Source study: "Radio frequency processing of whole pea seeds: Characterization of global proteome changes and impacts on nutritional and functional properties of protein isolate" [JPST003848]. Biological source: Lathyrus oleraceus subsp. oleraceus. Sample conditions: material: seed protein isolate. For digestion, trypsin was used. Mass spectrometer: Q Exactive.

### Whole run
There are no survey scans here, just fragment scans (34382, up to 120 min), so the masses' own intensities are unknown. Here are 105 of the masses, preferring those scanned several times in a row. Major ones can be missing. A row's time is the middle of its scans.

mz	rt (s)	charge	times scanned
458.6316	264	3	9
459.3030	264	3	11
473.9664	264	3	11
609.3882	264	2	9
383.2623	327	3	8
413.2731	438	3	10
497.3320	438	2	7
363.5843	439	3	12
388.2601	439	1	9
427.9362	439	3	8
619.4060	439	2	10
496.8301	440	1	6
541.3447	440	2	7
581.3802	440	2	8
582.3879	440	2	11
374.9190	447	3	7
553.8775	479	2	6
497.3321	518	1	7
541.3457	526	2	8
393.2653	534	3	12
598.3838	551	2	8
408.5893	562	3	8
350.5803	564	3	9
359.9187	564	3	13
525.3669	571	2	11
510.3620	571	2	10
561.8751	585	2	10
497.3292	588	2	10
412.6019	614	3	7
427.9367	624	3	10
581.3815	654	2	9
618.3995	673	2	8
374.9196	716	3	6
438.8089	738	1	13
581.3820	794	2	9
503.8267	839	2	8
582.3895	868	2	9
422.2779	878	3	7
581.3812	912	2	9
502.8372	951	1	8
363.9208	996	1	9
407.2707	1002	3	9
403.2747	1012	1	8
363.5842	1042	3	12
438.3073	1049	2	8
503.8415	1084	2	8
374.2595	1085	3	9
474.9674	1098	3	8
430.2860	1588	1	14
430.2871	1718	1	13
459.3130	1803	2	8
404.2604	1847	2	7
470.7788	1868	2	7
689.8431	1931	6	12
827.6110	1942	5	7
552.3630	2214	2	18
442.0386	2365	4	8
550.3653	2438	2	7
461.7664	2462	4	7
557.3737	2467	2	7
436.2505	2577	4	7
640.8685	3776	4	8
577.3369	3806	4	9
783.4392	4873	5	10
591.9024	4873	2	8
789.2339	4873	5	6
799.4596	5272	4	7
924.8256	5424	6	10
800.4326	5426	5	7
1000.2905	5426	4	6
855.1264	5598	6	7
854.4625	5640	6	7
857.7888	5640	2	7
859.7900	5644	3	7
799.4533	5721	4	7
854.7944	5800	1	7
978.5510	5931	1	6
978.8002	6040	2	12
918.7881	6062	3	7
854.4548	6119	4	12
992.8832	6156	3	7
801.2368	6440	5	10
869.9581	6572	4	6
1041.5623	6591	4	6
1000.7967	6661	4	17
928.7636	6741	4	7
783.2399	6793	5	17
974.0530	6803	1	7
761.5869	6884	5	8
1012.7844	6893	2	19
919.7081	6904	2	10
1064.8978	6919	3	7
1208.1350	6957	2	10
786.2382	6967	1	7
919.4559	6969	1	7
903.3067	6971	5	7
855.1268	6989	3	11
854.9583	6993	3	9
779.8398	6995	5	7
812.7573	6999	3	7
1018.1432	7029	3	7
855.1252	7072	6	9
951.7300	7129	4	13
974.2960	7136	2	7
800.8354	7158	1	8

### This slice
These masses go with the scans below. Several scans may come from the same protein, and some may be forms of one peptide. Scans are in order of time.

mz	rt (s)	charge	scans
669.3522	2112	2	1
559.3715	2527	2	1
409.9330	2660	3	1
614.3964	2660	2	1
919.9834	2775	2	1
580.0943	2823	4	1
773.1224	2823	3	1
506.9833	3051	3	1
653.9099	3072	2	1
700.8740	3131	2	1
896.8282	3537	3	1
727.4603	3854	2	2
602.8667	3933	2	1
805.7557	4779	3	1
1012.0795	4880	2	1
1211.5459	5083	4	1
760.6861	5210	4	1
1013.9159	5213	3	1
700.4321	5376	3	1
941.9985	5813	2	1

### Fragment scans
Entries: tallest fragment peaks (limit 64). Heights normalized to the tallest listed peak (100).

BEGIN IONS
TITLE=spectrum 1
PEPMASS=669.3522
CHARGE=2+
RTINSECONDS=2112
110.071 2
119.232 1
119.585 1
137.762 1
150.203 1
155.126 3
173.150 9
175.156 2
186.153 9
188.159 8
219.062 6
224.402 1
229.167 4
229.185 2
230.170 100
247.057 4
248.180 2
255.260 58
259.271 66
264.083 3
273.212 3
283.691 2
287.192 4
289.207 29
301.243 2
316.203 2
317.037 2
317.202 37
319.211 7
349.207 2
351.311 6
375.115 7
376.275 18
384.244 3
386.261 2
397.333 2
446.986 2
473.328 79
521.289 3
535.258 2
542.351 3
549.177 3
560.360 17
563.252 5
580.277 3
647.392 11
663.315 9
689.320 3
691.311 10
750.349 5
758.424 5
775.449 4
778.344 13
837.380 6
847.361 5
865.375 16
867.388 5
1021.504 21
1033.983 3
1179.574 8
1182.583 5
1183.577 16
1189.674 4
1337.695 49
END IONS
Peak assignments:
ion	m/z
y1	376.28
y2	473.33
y3	560.36
y4	647.39
y5	775.45
y7	1021.50
b1	317.20
b3	563.25
b4	691.31
b5	778.34
b6	865.38
y3-H2O	542.35
y5-NH3	758.42
b6-H2O	847.36
a1	289.21
a2	386.26
a3	535.26
a4	663.32
a5	750.35
a6	837.38
precursor	1337.70
internal-PC[+45.9877]Q	375.12
internal-PC[+45.9877]QSS	549.18
whole tag	230.17
Candidates:
* [+229.1629]-SPC[+45.9877]QSSPK[+229.1629] (90%)
Source protein: Uncharacterized protein (KIW84_030932, A0A9D4XPH3)

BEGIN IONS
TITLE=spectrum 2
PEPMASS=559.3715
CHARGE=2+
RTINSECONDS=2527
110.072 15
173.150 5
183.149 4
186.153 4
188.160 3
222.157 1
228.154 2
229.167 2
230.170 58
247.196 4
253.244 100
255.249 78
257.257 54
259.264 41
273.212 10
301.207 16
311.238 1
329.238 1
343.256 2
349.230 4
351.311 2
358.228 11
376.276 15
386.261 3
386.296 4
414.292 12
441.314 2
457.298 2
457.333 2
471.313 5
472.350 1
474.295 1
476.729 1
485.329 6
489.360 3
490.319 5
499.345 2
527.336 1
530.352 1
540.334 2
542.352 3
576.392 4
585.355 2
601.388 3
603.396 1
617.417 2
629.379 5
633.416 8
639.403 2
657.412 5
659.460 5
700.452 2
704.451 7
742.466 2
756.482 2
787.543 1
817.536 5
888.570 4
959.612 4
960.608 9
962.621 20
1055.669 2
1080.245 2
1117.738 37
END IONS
Peak assignments:
ion	m/z
y1	376.28
y2	489.36
y3	576.39
y4	633.42
y5	704.45
y6	817.54
b1	301.21
b2	414.29
b3	485.33
b4	542.35
b5	629.38
b6	742.47
a1	273.21
a2	386.30
a3	457.33
a5	601.39
precursor	1117.74
whole tag	230.17
Candidates:
* [+229.1629]-ALAGSLK[+229.1629] (99%)
Source protein: Uncharacterized protein (KIW84_074098, A0A9D4VSV0)

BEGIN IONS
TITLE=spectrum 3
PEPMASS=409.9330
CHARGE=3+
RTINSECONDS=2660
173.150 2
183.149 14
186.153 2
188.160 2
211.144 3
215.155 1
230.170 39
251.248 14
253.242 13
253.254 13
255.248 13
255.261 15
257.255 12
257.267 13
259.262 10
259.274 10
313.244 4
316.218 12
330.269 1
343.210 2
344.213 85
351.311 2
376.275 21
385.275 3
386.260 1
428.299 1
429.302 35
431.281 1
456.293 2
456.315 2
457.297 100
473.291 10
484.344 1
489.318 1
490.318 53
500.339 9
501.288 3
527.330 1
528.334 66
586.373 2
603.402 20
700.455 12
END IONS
Peak assignments:
ion	m/z
y1	376.28
y2	490.32
y3	603.40
y4	700.46
b1	344.21
b2	457.30
b3	528.33
y2-NH3	473.29
y3-NH3	586.37
a1	316.22
a2	429.30
a3	500.34
internal-PL-CO	183.15
internal-PL	211.14
whole tag	230.17
Candidates:
* [+229.1629]-NLAPLNK[+229.1629] (99%)
Source protein: Uncharacterized GPI-anchored protein At5g19230-like domain-containing protein (KIW84_030485, A0A9D4XPV0)

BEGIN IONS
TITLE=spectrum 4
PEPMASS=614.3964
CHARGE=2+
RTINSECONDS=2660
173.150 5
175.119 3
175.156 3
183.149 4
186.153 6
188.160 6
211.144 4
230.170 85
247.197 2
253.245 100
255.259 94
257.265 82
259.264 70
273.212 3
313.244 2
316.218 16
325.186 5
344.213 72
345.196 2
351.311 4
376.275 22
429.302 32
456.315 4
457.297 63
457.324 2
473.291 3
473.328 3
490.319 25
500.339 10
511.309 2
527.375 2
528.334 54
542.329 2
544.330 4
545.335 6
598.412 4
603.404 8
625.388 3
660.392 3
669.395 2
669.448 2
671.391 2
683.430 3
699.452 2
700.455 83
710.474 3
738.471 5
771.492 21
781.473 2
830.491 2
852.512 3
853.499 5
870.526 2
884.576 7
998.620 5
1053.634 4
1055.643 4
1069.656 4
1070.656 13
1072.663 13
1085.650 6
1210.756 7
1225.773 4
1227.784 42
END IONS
Same neutral mass as scan 3, in a different charge state and at about the same time. Shared peaks include that scan's b1, b2, b3, y1, y2, y3 and y4.
Peak assignments:
ion	m/z
y1	376.28
y2	490.32
y3	603.40
y4	700.46
y5	771.49
y6	884.58
b1	344.21
b2	457.30
b3	528.33
b4	625.39
b5	738.47
b6	852.51
y2-NH3	473.29
y4-NH3	683.43
b3-NH3	511.31
a1	316.22
a2	429.30
a3	500.34
a5	710.47
precursor	1227.78
internal-PL-CO	183.15
internal-PL	211.14
internal-PLN	325.19
whole tag	230.17
Candidates:
* [+229.1629]-NLAPLNK[+229.1629] (99%)
Source protein: Uncharacterized GPI-anchored protein At5g19230-like domain-containing protein (KIW84_030485, A0A9D4XPV0)

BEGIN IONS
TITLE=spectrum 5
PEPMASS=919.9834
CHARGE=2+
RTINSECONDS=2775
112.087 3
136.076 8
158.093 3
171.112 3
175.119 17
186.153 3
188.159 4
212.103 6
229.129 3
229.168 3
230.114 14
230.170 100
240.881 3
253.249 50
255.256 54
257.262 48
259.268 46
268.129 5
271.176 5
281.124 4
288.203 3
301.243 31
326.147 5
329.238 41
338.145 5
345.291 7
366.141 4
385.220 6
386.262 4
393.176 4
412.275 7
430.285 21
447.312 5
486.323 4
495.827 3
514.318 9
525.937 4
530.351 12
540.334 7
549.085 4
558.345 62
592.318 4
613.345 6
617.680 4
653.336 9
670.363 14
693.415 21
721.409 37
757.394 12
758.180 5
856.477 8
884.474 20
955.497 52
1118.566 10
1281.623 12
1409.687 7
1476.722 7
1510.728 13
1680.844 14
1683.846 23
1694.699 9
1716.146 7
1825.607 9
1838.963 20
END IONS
Peak assignments:
ion	m/z
y1	175.12
y2	288.20
y6	613.35
y7	670.36
y8	757.39
y10	955.50
y11	1118.57
y12	1281.62
y13	1409.69
y14	1510.73
b1	329.24
b2	430.29
b3	558.35
b4	721.41
b5	884.47
y1-NH3	158.09
y2-NH3	271.18
y3-NH3	385.22
y7-NH3	653.34
b2-H2O	412.28
b3-H2O	540.33
a1	301.24
a3	530.35
a4	693.42
a5	856.48
precursor	1838.96
internal-GPG	212.10
internal-TQ	230.11
internal-PGGN	326.15
internal-TQY	393.18
immonium R-NH3	112.09
immonium Y	136.08
whole tag	230.17
Candidates:
* [+229.1629]-VTQYYPTSGPGGNLR (99%)
Source protein: Uncharacterized GPI-anchored protein At5g19230-like domain-containing protein (KIW84_030485, A0A9D4XPV0)

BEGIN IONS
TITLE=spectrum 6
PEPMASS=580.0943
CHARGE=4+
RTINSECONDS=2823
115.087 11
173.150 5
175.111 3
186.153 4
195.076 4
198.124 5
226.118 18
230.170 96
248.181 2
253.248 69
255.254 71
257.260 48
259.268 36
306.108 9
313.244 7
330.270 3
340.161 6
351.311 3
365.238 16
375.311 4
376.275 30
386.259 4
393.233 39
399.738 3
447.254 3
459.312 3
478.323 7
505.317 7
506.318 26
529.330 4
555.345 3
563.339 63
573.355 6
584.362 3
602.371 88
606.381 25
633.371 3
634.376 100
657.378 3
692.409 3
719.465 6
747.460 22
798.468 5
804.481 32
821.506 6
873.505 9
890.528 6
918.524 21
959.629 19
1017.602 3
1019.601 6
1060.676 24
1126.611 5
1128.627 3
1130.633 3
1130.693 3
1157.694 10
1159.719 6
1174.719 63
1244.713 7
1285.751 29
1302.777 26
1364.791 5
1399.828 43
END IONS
Peak assignments:
ion	m/z
y1	376.28
y2	505.32
y3	602.37
y4	959.63
y5	1060.68
y6	1174.72
y7	1302.78
y8	1399.83
b1	393.23
b2	506.32
b3	563.34
b4	634.38
b5	747.46
b6	804.48
b7	918.52
y3-H2O	584.36
y6-NH3	1157.69
y7-NH3	1285.75
b9-NH3	1126.61
a1	365.24
a2	478.32
a4	606.38
a5	719.47
a7	890.53
internal-PQ-CO	198.12
internal-PQ	226.12
internal-NPQ	340.16
internal-TK[+229.1629]	459.31
internal-NTK[+229.1629]-H2O	555.35
internal-NTK[+229.1629]	573.36
internal-PQNTK[+229.1629]	798.47
whole tag	230.17
Candidates:
* [+229.1629]-YIGALGNPQNTK[+229.1629]PEK[+229.1629] (99%)
Source protein: SOUL heme-binding family protein (KIW84_076631, A0A9D4VYD1)

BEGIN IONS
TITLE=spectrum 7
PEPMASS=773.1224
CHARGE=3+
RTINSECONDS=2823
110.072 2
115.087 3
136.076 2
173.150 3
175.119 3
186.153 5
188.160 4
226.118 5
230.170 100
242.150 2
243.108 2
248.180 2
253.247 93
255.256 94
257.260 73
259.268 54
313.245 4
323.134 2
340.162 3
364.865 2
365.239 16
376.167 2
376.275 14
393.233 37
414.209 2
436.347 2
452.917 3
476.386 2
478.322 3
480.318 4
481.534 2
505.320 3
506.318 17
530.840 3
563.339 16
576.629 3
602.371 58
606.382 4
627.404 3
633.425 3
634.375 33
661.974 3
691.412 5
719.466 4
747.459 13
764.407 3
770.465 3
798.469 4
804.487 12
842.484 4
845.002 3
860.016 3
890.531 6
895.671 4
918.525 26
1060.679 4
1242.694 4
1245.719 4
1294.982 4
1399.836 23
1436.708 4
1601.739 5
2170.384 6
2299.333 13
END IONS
Same neutral mass as scan 6, in a different charge state and at about the same time. Recurring here: scan 6's b5, b6, b7, y1, y2, y3, y5 and y8.
Peak assignments:
ion	m/z
y1	376.28
y2	505.32
y3	602.37
y4²⁺	480.32
y5	1060.68
y5²⁺	530.84
y8	1399.84
b1	393.23
b2	506.32
b3	563.34
b4	634.38
b5	747.46
b6	804.49
b7	918.53
y8-H2O²⁺	691.41
a1	365.24
a2	478.32
a4	606.38
a5	719.47
a7	890.53
internal-IGA	242.15
internal-NPQ	340.16
internal-PQNTK[+229.1629]	798.47
immonium Y	136.08
whole tag	230.17
Candidates:
* [+229.1629]-YIGALGNPQNTK[+229.1629]PEK[+229.1629] (99%)
Source protein: SOUL heme-binding family protein (KIW84_076631, A0A9D4VYD1)

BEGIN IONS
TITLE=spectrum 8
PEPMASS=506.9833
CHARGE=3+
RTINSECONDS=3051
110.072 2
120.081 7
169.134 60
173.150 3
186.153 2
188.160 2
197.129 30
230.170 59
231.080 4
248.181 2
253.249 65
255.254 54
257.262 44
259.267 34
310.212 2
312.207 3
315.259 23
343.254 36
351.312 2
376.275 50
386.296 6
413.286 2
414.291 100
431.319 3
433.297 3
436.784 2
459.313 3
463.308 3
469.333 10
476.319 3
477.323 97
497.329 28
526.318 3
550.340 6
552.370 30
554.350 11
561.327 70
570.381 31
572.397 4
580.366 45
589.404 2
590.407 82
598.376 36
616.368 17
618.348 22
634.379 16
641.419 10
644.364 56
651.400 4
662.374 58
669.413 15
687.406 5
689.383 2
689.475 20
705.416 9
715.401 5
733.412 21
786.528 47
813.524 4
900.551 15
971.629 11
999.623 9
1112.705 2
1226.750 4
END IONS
Peak assignments:
ion	m/z
y1	376.28
y2	477.32
y3	590.41
y4	689.48
y5	786.53
b1	343.25
b2	414.29
b3	561.33
b4	662.37
b5	733.41
y2-H2O	459.31
y3-H2O	572.40
b3-CH4SO	497.33
b4-CH4SO	598.38
b4-H2O	644.36
b5-CH4SO	669.41
b5-H2O	715.40
a1	315.26
a2	386.30
a4	634.38
a5	705.42
internal-PV-CO	169.13
internal-PV	197.13
internal-PVI	310.21
whole tag	230.17
Candidates:
* [+229.1629]-IAM[+15.9949]TAPVITK[+229.1629] (99%)
Source protein: SOUL heme-binding family protein (KIW84_076631, A0A9D4VYD1)
Likely co-fragmented peptide: [+229.1629]-K[+229.1629]PESVLNTFSSK[+229.1629], 4+, precursor 506.81. Ions: y2 463.31, y3 550.34, b3 813.52, b4 900.55, b5 999.62, b6 1112.71, b7 1226.75

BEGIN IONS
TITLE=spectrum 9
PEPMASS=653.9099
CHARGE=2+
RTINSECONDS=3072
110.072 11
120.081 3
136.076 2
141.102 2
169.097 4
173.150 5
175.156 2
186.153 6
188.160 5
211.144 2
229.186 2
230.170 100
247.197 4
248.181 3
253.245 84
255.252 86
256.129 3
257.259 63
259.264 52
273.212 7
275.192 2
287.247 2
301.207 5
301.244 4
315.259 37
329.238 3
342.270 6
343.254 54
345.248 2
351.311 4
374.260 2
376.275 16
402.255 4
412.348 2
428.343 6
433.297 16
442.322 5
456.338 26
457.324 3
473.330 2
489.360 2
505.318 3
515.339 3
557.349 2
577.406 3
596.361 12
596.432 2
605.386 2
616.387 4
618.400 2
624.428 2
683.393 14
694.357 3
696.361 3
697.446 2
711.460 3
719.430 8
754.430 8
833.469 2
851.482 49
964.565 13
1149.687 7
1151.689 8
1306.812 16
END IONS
Peak assignments:
ion	m/z
y1	376.28
y2	433.30
y3	596.36
y4	683.39
y5	754.43
y6	851.48
y7	964.57
b1	343.25
b2	456.34
b4	624.43
b5	711.46
y6-H2O	833.47
a1	315.26
a2	428.34
a4	596.43
precursor	1306.81
internal-PAS	256.13
immonium Y	136.08
whole tag	230.17
Candidates:
* [+229.1629]-ILPASYGK[+229.1629] (99%)
Source protein: SOUL heme-binding family protein (KIW84_076631, A0A9D4VYD1)

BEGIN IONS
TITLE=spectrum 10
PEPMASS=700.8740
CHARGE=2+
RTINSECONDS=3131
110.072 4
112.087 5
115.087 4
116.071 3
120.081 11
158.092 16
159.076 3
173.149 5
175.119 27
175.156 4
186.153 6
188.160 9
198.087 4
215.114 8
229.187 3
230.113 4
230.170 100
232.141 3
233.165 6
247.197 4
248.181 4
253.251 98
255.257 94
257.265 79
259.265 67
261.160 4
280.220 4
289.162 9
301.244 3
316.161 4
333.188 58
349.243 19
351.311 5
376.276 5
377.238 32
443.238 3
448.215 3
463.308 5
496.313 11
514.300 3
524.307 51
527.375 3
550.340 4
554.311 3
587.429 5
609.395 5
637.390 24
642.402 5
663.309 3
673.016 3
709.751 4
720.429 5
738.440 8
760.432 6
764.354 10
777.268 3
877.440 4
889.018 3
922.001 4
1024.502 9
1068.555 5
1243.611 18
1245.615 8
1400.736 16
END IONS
Peak assignments:
ion	m/z
y1	175.12
y2	232.14
y3	333.19
y4	448.22
y6	663.31
y7	764.35
y8	877.44
y9	1024.50
b1	377.24
b2	524.31
b3	637.39
b4	738.44
b7	1068.56
y1-NH3	158.09
y2-NH3	215.11
y3-NH3	316.16
b4-H2O	720.43
a1	349.24
a2	496.31
a3	609.40
precursor	1400.74
immonium R-NH3	112.09
immonium F	120.08
whole tag	230.17
Candidates:
* [+229.1629]-FFITQSDTGR (99%)
Source protein: ACT domain-containing protein ACR (KIW84_066208, A0A9D4WHK6)

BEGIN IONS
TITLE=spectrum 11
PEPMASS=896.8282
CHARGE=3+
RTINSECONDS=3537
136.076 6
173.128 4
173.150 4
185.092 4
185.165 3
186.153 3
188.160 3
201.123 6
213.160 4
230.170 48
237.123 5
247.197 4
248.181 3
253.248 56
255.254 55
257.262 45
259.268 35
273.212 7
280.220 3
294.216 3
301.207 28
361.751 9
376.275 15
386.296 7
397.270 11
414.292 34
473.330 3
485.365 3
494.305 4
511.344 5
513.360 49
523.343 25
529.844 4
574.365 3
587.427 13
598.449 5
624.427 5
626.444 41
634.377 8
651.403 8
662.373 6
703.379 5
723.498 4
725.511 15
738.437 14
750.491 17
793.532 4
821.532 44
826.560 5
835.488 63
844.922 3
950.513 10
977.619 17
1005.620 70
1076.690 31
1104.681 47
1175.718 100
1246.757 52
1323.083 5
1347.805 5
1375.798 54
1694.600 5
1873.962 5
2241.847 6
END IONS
Peak assignments:
ion	m/z
y1	376.28
y2	523.34
y3	651.40
y4	738.44
y5	835.49
y6	950.51
b1	587.43
b1²⁺	294.22
b2	750.49
b3	821.53
b5	1005.62
b6	1104.68
b7	1175.72
b8	1246.76
b9	1375.80
y3-NH3	634.38
b5-H2O²⁺	494.31
a3	793.53
a5	977.62
a6	1076.69
a9	1347.81
internal-VT-CO	173.13
internal-PS	185.09
internal-VT	201.12
immonium Y	136.08
whole tag	230.17
Candidates:
* [+229.1629]-K[+229.1629]YAPSVAAEVTYDPSQFK[+229.1629] (90%)
Source protein: SOUL heme-binding family protein (KIW84_076631, A0A9D4VYD1)

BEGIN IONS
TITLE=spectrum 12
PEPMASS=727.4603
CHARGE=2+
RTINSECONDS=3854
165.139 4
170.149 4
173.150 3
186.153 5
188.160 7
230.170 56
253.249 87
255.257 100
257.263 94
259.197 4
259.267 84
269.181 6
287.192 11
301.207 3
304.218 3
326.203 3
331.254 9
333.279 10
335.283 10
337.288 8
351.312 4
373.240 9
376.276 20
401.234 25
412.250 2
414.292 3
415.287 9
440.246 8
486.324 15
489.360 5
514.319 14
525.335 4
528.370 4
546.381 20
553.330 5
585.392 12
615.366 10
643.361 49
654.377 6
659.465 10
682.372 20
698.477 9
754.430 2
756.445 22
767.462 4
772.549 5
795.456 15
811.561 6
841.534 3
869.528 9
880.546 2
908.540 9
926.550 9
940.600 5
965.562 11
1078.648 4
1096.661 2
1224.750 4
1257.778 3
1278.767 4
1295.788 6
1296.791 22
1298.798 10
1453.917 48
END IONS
Peak assignments:
ion	m/z
y1	376.28
y3	546.38
y4	659.47
y5	772.55
b3	553.33
b4	682.37
b5	795.46
b6	908.54
b8	1078.65
y2-H2O	415.29
y3-H2O	528.37
a3	525.34
a4	654.38
a5	767.46
a6	880.55
precursor	1453.92
whole tag	230.17
Candidates:
* [+229.1629]-VSHEILLGK[+229.1629] (70%)
Source protein: Endonuclease/exonuclease/phosphatase domain-containing protein (KIW84_066369, A0A9D4WHA6), if the peptide is right

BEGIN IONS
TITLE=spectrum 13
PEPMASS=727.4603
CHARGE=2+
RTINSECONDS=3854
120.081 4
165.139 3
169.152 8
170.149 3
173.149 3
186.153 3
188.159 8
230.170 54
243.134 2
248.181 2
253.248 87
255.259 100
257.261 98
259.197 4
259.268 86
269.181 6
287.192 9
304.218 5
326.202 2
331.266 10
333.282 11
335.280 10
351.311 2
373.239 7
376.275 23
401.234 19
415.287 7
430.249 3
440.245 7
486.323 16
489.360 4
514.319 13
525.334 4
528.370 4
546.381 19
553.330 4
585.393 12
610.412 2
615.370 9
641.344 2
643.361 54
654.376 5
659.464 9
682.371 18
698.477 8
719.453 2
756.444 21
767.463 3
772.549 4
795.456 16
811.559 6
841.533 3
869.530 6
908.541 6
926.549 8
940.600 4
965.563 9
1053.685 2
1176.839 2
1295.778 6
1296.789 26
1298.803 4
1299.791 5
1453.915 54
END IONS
Peak assignments:
ion	m/z
y1	376.28
y3	546.38
y4	659.46
y5	772.55
b3	553.33
b4	682.37
b5	795.46
b6	908.54
y2-H2O	415.29
y3-H2O	528.37
a3	525.33
a4	654.38
a5	767.46
precursor	1453.92
whole tag	230.17
Candidates:
* [+229.1629]-VSHEILLGK[+229.1629] (75%)
Source protein: Endonuclease/exonuclease/phosphatase domain-containing protein (KIW84_066369, A0A9D4WHA6), if the peptide is right

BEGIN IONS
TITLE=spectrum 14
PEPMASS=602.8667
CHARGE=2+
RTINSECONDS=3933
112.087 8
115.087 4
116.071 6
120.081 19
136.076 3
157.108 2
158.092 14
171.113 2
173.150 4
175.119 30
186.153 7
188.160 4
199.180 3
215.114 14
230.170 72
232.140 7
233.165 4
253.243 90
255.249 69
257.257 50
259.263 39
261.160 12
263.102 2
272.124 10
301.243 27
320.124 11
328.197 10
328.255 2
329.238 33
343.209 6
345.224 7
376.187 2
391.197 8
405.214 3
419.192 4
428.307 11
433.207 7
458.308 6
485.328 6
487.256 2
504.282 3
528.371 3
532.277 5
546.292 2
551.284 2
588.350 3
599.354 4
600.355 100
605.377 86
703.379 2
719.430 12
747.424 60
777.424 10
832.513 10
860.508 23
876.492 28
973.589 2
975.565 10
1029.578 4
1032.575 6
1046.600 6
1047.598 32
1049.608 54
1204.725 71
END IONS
Peak assignments:
ion	m/z
y1	175.12
y2	232.14
y3	345.22
y4	458.31
y5	605.38
y7	777.42
y8	876.49
b1	329.24
b2	428.31
b3	485.33
b4	600.36
b5	747.42
b6	860.51
b7	973.59
y1-H2O	157.11
y1-NH3	158.09
y2-NH3	215.11
y3-NH3	328.20
y5-NH3	588.35
y6-NH3	703.38
a1	301.24
a5	719.43
a6	832.51
precursor	1204.73
internal-LG	171.11
internal-FL-CO	233.17
internal-FL	261.16
internal-DF	263.10
internal-VGD	272.12
internal-GDF	320.12
internal-DFL	376.19
internal-VGDF	419.19
internal-GDFL	433.21
immonium R-NH3	112.09
immonium F	120.08
whole tag	230.17
Candidates:
* [+229.1629]-VVGDFLLGR (99%)
Source protein: SOUL heme-binding family protein (KIW84_076631, A0A9D4VYD1)

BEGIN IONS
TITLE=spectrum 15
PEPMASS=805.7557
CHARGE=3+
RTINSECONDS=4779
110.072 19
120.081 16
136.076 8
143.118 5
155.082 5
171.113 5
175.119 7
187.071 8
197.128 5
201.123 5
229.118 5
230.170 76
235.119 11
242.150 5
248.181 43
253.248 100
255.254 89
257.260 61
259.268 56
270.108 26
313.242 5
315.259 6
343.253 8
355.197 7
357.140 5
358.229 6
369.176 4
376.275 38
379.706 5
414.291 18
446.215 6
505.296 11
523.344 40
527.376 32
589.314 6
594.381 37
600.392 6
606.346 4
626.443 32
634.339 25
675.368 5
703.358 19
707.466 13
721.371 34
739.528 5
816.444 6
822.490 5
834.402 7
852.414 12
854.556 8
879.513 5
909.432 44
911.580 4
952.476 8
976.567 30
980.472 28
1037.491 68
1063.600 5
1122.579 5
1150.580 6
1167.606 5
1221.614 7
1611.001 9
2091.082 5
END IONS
Peak assignments:
ion	m/z
y1	376.28
y2	523.34
y3	594.38
y4	707.47
y5	822.49
y6	879.51
y7	976.57
y8	1063.60
b2	358.23
b3	505.30
b4	634.34
b5	721.37
b6	852.41
b7	909.43
b8	980.47
b9	1037.49
b10	1150.58
b11	1221.61
y9-NH3²⁺	589.31
b5-H2O	703.36
b6-H2O	834.40
a4	606.35
a8	952.48
a10	1122.58
internal-AGL	242.15
internal-PGD	270.11
internal-SPGD	357.14
immonium F	120.08
whole tag	230.17
Candidates:
* [+229.1629]-GAFESMGAGLAMSPGDIAFK[+229.1629] (99%)
Source protein: Metalloenzyme domain-containing protein (KIW84_035810, A0A9D4Y4R1)

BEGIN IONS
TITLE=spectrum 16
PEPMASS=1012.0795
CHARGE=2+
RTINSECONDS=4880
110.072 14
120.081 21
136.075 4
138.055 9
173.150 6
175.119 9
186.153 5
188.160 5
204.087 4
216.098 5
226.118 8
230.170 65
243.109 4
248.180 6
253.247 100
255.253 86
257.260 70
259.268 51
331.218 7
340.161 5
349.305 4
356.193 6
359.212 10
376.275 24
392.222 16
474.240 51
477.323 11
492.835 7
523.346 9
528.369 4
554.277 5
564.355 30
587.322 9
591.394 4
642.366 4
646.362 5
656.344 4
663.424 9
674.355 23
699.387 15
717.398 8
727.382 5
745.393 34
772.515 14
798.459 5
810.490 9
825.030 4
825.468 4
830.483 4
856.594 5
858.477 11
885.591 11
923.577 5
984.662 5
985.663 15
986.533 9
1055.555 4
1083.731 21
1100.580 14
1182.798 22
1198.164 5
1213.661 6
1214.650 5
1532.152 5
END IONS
Peak assignments:
ion	m/z
y1	376.28
y2	477.32
y3	564.36
y4	663.42
y5	810.49
y6	923.58
b1	359.21
b2	474.24
b3	587.32
b4	674.36
b5	745.39
b6	858.48
b7	986.53
b8	1100.58
b9	1213.66
b4-H2O	656.34
b5-H2O	727.38
a1	331.22
a4	646.36
a5	717.40
a6	830.48
internal-LQN	356.19
immonium F	120.08
whole tag	230.17
Candidates:
* [+229.1629]-EDLSALQNLFVSTK[+229.1629] (99%)
Source protein: Uncharacterized protein (KIW84_074098, A0A9D4VSV0)

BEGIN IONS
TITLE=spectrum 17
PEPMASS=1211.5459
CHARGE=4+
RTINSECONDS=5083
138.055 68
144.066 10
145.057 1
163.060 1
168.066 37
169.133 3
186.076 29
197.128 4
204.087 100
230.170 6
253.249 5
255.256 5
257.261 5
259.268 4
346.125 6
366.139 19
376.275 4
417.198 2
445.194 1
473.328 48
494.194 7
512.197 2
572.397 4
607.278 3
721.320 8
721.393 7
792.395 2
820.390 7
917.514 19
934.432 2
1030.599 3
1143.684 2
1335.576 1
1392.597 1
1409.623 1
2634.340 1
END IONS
Peak assignments: no assignments
Candidates: unidentified

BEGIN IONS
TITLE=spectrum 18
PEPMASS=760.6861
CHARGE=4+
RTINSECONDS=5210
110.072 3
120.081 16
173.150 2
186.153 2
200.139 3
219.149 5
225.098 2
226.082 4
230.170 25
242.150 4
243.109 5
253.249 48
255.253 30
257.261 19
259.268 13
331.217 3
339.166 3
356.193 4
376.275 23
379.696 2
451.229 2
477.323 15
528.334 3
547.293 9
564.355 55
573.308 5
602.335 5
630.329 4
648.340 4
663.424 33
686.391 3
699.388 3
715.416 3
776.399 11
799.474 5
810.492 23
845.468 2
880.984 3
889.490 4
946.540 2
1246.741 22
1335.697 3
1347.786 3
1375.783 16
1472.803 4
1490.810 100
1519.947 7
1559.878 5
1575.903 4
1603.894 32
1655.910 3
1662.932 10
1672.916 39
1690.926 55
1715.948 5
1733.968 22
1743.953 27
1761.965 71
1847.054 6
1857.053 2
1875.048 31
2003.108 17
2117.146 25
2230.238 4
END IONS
Compared with scan 16, this peptide measures about 1016.57 Da heavier. Recurring here: that scan's y1, y2, y3, y4 and y5. Moved by the same mass: that scan's b1 to 1375.78 (b8 here), b2 to 1490.81 (b9 here), b3 to 1603.89 (b10 here), b4 to 1690.93 (b11 here), b5 to 1761.97 (b12 here).
Peak assignments:
ion	m/z
y1	376.28
y2	477.32
y3	564.36
y4	663.42
y5	810.49
b1	331.22
b3	547.29
b4	648.34
b5	776.40
b6	889.49
b7	1246.74
b8	1375.78
b9	1490.81
b10	1603.89
b11	1690.93
b12	1761.97
b13	1875.05
b14	2003.11
b15	2117.15
b16	2230.24
b4-H2O	630.33
b9-H2O	1472.80
b11-H2O	1672.92
b12-H2O	1743.95
b13-H2O	1857.05
a8	1347.79
a10	1575.90
a11	1662.93
a12	1733.97
a13	1847.05
internal-QI	242.15
internal-QN	243.11
internal-LQN	356.19
internal-K[+229.1629]ED	602.34
internal-IK[+229.1629]ED	715.42
immonium F	120.08
whole tag	230.17
Candidates:
* [+229.1629]-TSETQIK[+229.1629]EDLSALQNLFVSTK[+229.1629] (99%)
Source protein: Uncharacterized protein (KIW84_074098, A0A9D4VSV0)

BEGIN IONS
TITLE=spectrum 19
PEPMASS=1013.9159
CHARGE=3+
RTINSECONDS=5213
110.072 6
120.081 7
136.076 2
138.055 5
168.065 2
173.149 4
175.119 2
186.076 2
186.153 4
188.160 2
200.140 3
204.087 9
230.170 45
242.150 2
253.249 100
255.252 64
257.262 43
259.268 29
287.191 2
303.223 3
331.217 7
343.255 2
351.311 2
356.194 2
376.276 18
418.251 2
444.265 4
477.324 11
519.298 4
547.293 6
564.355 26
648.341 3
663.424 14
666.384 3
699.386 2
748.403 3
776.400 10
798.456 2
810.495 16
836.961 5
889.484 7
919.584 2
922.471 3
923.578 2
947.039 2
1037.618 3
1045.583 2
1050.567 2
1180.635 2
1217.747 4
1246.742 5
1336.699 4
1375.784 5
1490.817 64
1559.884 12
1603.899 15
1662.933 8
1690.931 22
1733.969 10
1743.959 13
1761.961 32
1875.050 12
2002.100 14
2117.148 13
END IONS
The same neutral mass as scan 18, in a different charge state and at about the same time. Recurring here: scan 18's b12, b13, b15, y1, y2, y3, y4 and y5.
Peak assignments:
ion	m/z
y1	376.28
y2	477.32
y3	564.36
y4	663.42
y5	810.50
y6	923.58
y7	1037.62
b1	331.22
b2	418.25
b3	547.29
b4	648.34
b5	776.40
b6	889.48
b7	1246.74
b8	1375.78
b9	1490.82
b10	1603.90
b11	1690.93
b12	1761.96
b13	1875.05
b15	2117.15
b11-H2O²⁺	836.96
b12-H2O	1743.96
b15-NH3²⁺	1050.57
b17-NH3²⁺	1180.64
a1	303.22
a3	519.30
a5	748.40
a11	1662.93
a12	1733.97
internal-QI	242.15
internal-LQN	356.19
immonium F	120.08
whole tag	230.17
Candidates:
* [+229.1629]-TSETQIK[+229.1629]EDLSALQNLFVSTK[+229.1629] (99%)
Source protein: Uncharacterized protein (KIW84_074098, A0A9D4VSV0)

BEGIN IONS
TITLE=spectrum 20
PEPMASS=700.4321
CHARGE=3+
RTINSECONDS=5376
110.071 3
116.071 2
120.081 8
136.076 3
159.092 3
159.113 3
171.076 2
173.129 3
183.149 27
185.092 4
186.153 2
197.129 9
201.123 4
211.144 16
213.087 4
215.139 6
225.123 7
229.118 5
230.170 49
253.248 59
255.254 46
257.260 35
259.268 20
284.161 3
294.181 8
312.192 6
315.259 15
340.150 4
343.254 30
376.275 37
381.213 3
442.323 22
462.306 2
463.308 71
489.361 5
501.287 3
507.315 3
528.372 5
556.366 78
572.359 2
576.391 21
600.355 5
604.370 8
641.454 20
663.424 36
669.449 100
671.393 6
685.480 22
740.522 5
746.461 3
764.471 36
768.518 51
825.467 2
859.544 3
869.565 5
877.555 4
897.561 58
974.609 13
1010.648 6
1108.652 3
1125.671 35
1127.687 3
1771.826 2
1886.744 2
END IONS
Peak assignments:
ion	m/z
y1	376.28
y2	463.31
y3	576.39
y4	663.42
y5	764.47
y6	877.56
y7	974.61
b1	343.25
b2	442.32
b3	556.37
b4	669.45
b5	768.52
b6	897.56
b7	1010.65
b8	1125.67
y5-H2O	746.46
y6-H2O	859.54
b8-NH3	1108.65
a1	315.26
a3	528.37
a4	641.45
a5	740.52
a6	869.57
internal-SL-CO	173.13
internal-PL-CO	183.15
internal-DP-CO	185.09
internal-LT-H2O	197.13
internal-SL	201.12
internal-PL	211.14
internal-DP	213.09
internal-LT	215.14
internal-VE	229.12
internal-PLT-H2O	294.18
internal-PLT	312.19
whole tag	230.17
Candidates:
* [+229.1629]-IVNLVEIDPLTSLSK[+229.1629] (99%)
Source protein: U2A'/phosphoprotein 32 family A C-terminal domain-containing protein (KIW84_011342, A0A9D5BEG5)

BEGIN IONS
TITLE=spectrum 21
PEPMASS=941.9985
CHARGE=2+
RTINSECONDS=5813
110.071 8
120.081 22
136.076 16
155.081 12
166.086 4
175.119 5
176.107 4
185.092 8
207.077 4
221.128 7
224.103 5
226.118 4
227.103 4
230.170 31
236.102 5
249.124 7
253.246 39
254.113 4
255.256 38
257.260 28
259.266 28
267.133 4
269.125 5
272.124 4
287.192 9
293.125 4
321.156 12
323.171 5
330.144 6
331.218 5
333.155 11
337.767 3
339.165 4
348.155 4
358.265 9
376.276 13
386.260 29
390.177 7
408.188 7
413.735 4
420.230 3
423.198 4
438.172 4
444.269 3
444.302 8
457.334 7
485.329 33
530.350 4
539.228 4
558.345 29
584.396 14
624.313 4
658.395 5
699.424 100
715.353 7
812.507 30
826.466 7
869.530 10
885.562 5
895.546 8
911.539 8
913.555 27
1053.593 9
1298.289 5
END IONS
Peak assignments:
ion	m/z
y1	166.09
y2	267.13
b1	287.19
b2	386.26
b3	485.33
b4	584.40
b5	699.42
b6	812.51
b7	913.56
y2-H2O	249.12
b7-H2O	895.55
a2	358.27
a3	457.33
a7	885.56
internal-PSS-H2O	254.11
internal-PSS	272.12
internal-PGPS	339.17
immonium F	120.08
whole tag	230.17
Candidates:
* [+229.1629]-GVVVDLTPGPSSMFTF (99%)
Source protein: Enoyl reductase (ER) domain-containing protein (KIW84_074707, A0A9D5A093)

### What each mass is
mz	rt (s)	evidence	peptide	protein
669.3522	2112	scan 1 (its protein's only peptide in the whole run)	[+229.1629]-SPC[+45.9877]QSSPK[+229.1629]	Uncharacterized protein (A0A9D4XPH3) (rests on one peptide)
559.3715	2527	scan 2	[+229.1629]-ALAGSLK[+229.1629]	Uncharacterized protein (A0A9D4VSV0)
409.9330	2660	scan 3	[+229.1629]-NLAPLNK[+229.1629]	Uncharacterized GPI-anchored protein At5g19230-like domain-containing protein (A0A9D4XPV0)
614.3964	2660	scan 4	[+229.1629]-NLAPLNK[+229.1629]	Uncharacterized GPI-anchored protein At5g19230-like domain-containing protein (A0A9D4XPV0)
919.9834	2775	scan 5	[+229.1629]-VTQYYPTSGPGGNLR	Uncharacterized GPI-anchored protein At5g19230-like domain-containing protein (A0A9D4XPV0)
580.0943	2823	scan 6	[+229.1629]-YIGALGNPQNTK[+229.1629]PEK[+229.1629]	SOUL heme-binding family protein (A0A9D4VYD1)
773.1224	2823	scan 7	[+229.1629]-YIGALGNPQNTK[+229.1629]PEK[+229.1629]	SOUL heme-binding family protein (A0A9D4VYD1)
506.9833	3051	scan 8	[+229.1629]-IAM[+15.9949]TAPVITK[+229.1629]	SOUL heme-binding family protein (A0A9D4VYD1)
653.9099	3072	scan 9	[+229.1629]-ILPASYGK[+229.1629]	SOUL heme-binding family protein (A0A9D4VYD1)
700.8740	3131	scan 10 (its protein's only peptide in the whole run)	[+229.1629]-FFITQSDTGR	ACT domain-containing protein ACR (A0A9D4WHK6) (rests on one peptide)
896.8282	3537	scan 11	[+229.1629]-K[+229.1629]YAPSVAAEVTYDPSQFK[+229.1629]	SOUL heme-binding family protein (A0A9D4VYD1)
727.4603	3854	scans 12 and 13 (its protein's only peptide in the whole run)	[+229.1629]-VSHEILLGK[+229.1629] (uncertain)	Endonuclease/exonuclease/phosphatase domain-containing protein (A0A9D4WHA6), if the peptide is right (rests on one peptide)
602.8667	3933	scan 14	[+229.1629]-VVGDFLLGR	SOUL heme-binding family protein (A0A9D4VYD1)
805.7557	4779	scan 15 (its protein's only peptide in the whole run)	[+229.1629]-GAFESMGAGLAMSPGDIAFK[+229.1629]	Metalloenzyme domain-containing protein (A0A9D4Y4R1) (rests on one peptide)
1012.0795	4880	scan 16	[+229.1629]-EDLSALQNLFVSTK[+229.1629]	Uncharacterized protein (A0A9D4VSV0)
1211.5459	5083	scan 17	not assigned	-
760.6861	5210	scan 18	[+229.1629]-TSETQIK[+229.1629]EDLSALQNLFVSTK[+229.1629]	Uncharacterized protein (A0A9D4VSV0)
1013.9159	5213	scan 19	[+229.1629]-TSETQIK[+229.1629]EDLSALQNLFVSTK[+229.1629]	Uncharacterized protein (A0A9D4VSV0)
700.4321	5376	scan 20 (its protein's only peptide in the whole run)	[+229.1629]-IVNLVEIDPLTSLSK[+229.1629]	U2A'/phosphoprotein 32 family A C-terminal domain-containing protein (A0A9D5BEG5) (rests on one peptide)
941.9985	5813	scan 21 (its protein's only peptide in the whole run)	[+229.1629]-GVVVDLTPGPSSMFTF	Enoyl reductase (ER) domain-containing protein (A0A9D5A093) (rests on one peptide)

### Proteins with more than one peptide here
- Scans 2, 16, 18 and 19: 3 peptides of Uncharacterized protein (KIW84_074098, A0A9D4VSV0). These scans cover residues 99-105 and 322-342 of its 1360 residues.
- Scans 3, 4 and 5: 2 peptides of Uncharacterized GPI-anchored protein At5g19230-like domain-containing protein (KIW84_030485, A0A9D4XPV0). These scans cover residues 45-51 and 74-88 of its 195 residues.
- Scans 6, 7, 8, 9, 11 and 14: 5 peptides of SOUL heme-binding family protein (KIW84_076631, A0A9D4VYD1). These scans cover residues 58-75, 88-112, 138-145 and 199-207 of its 227 residues.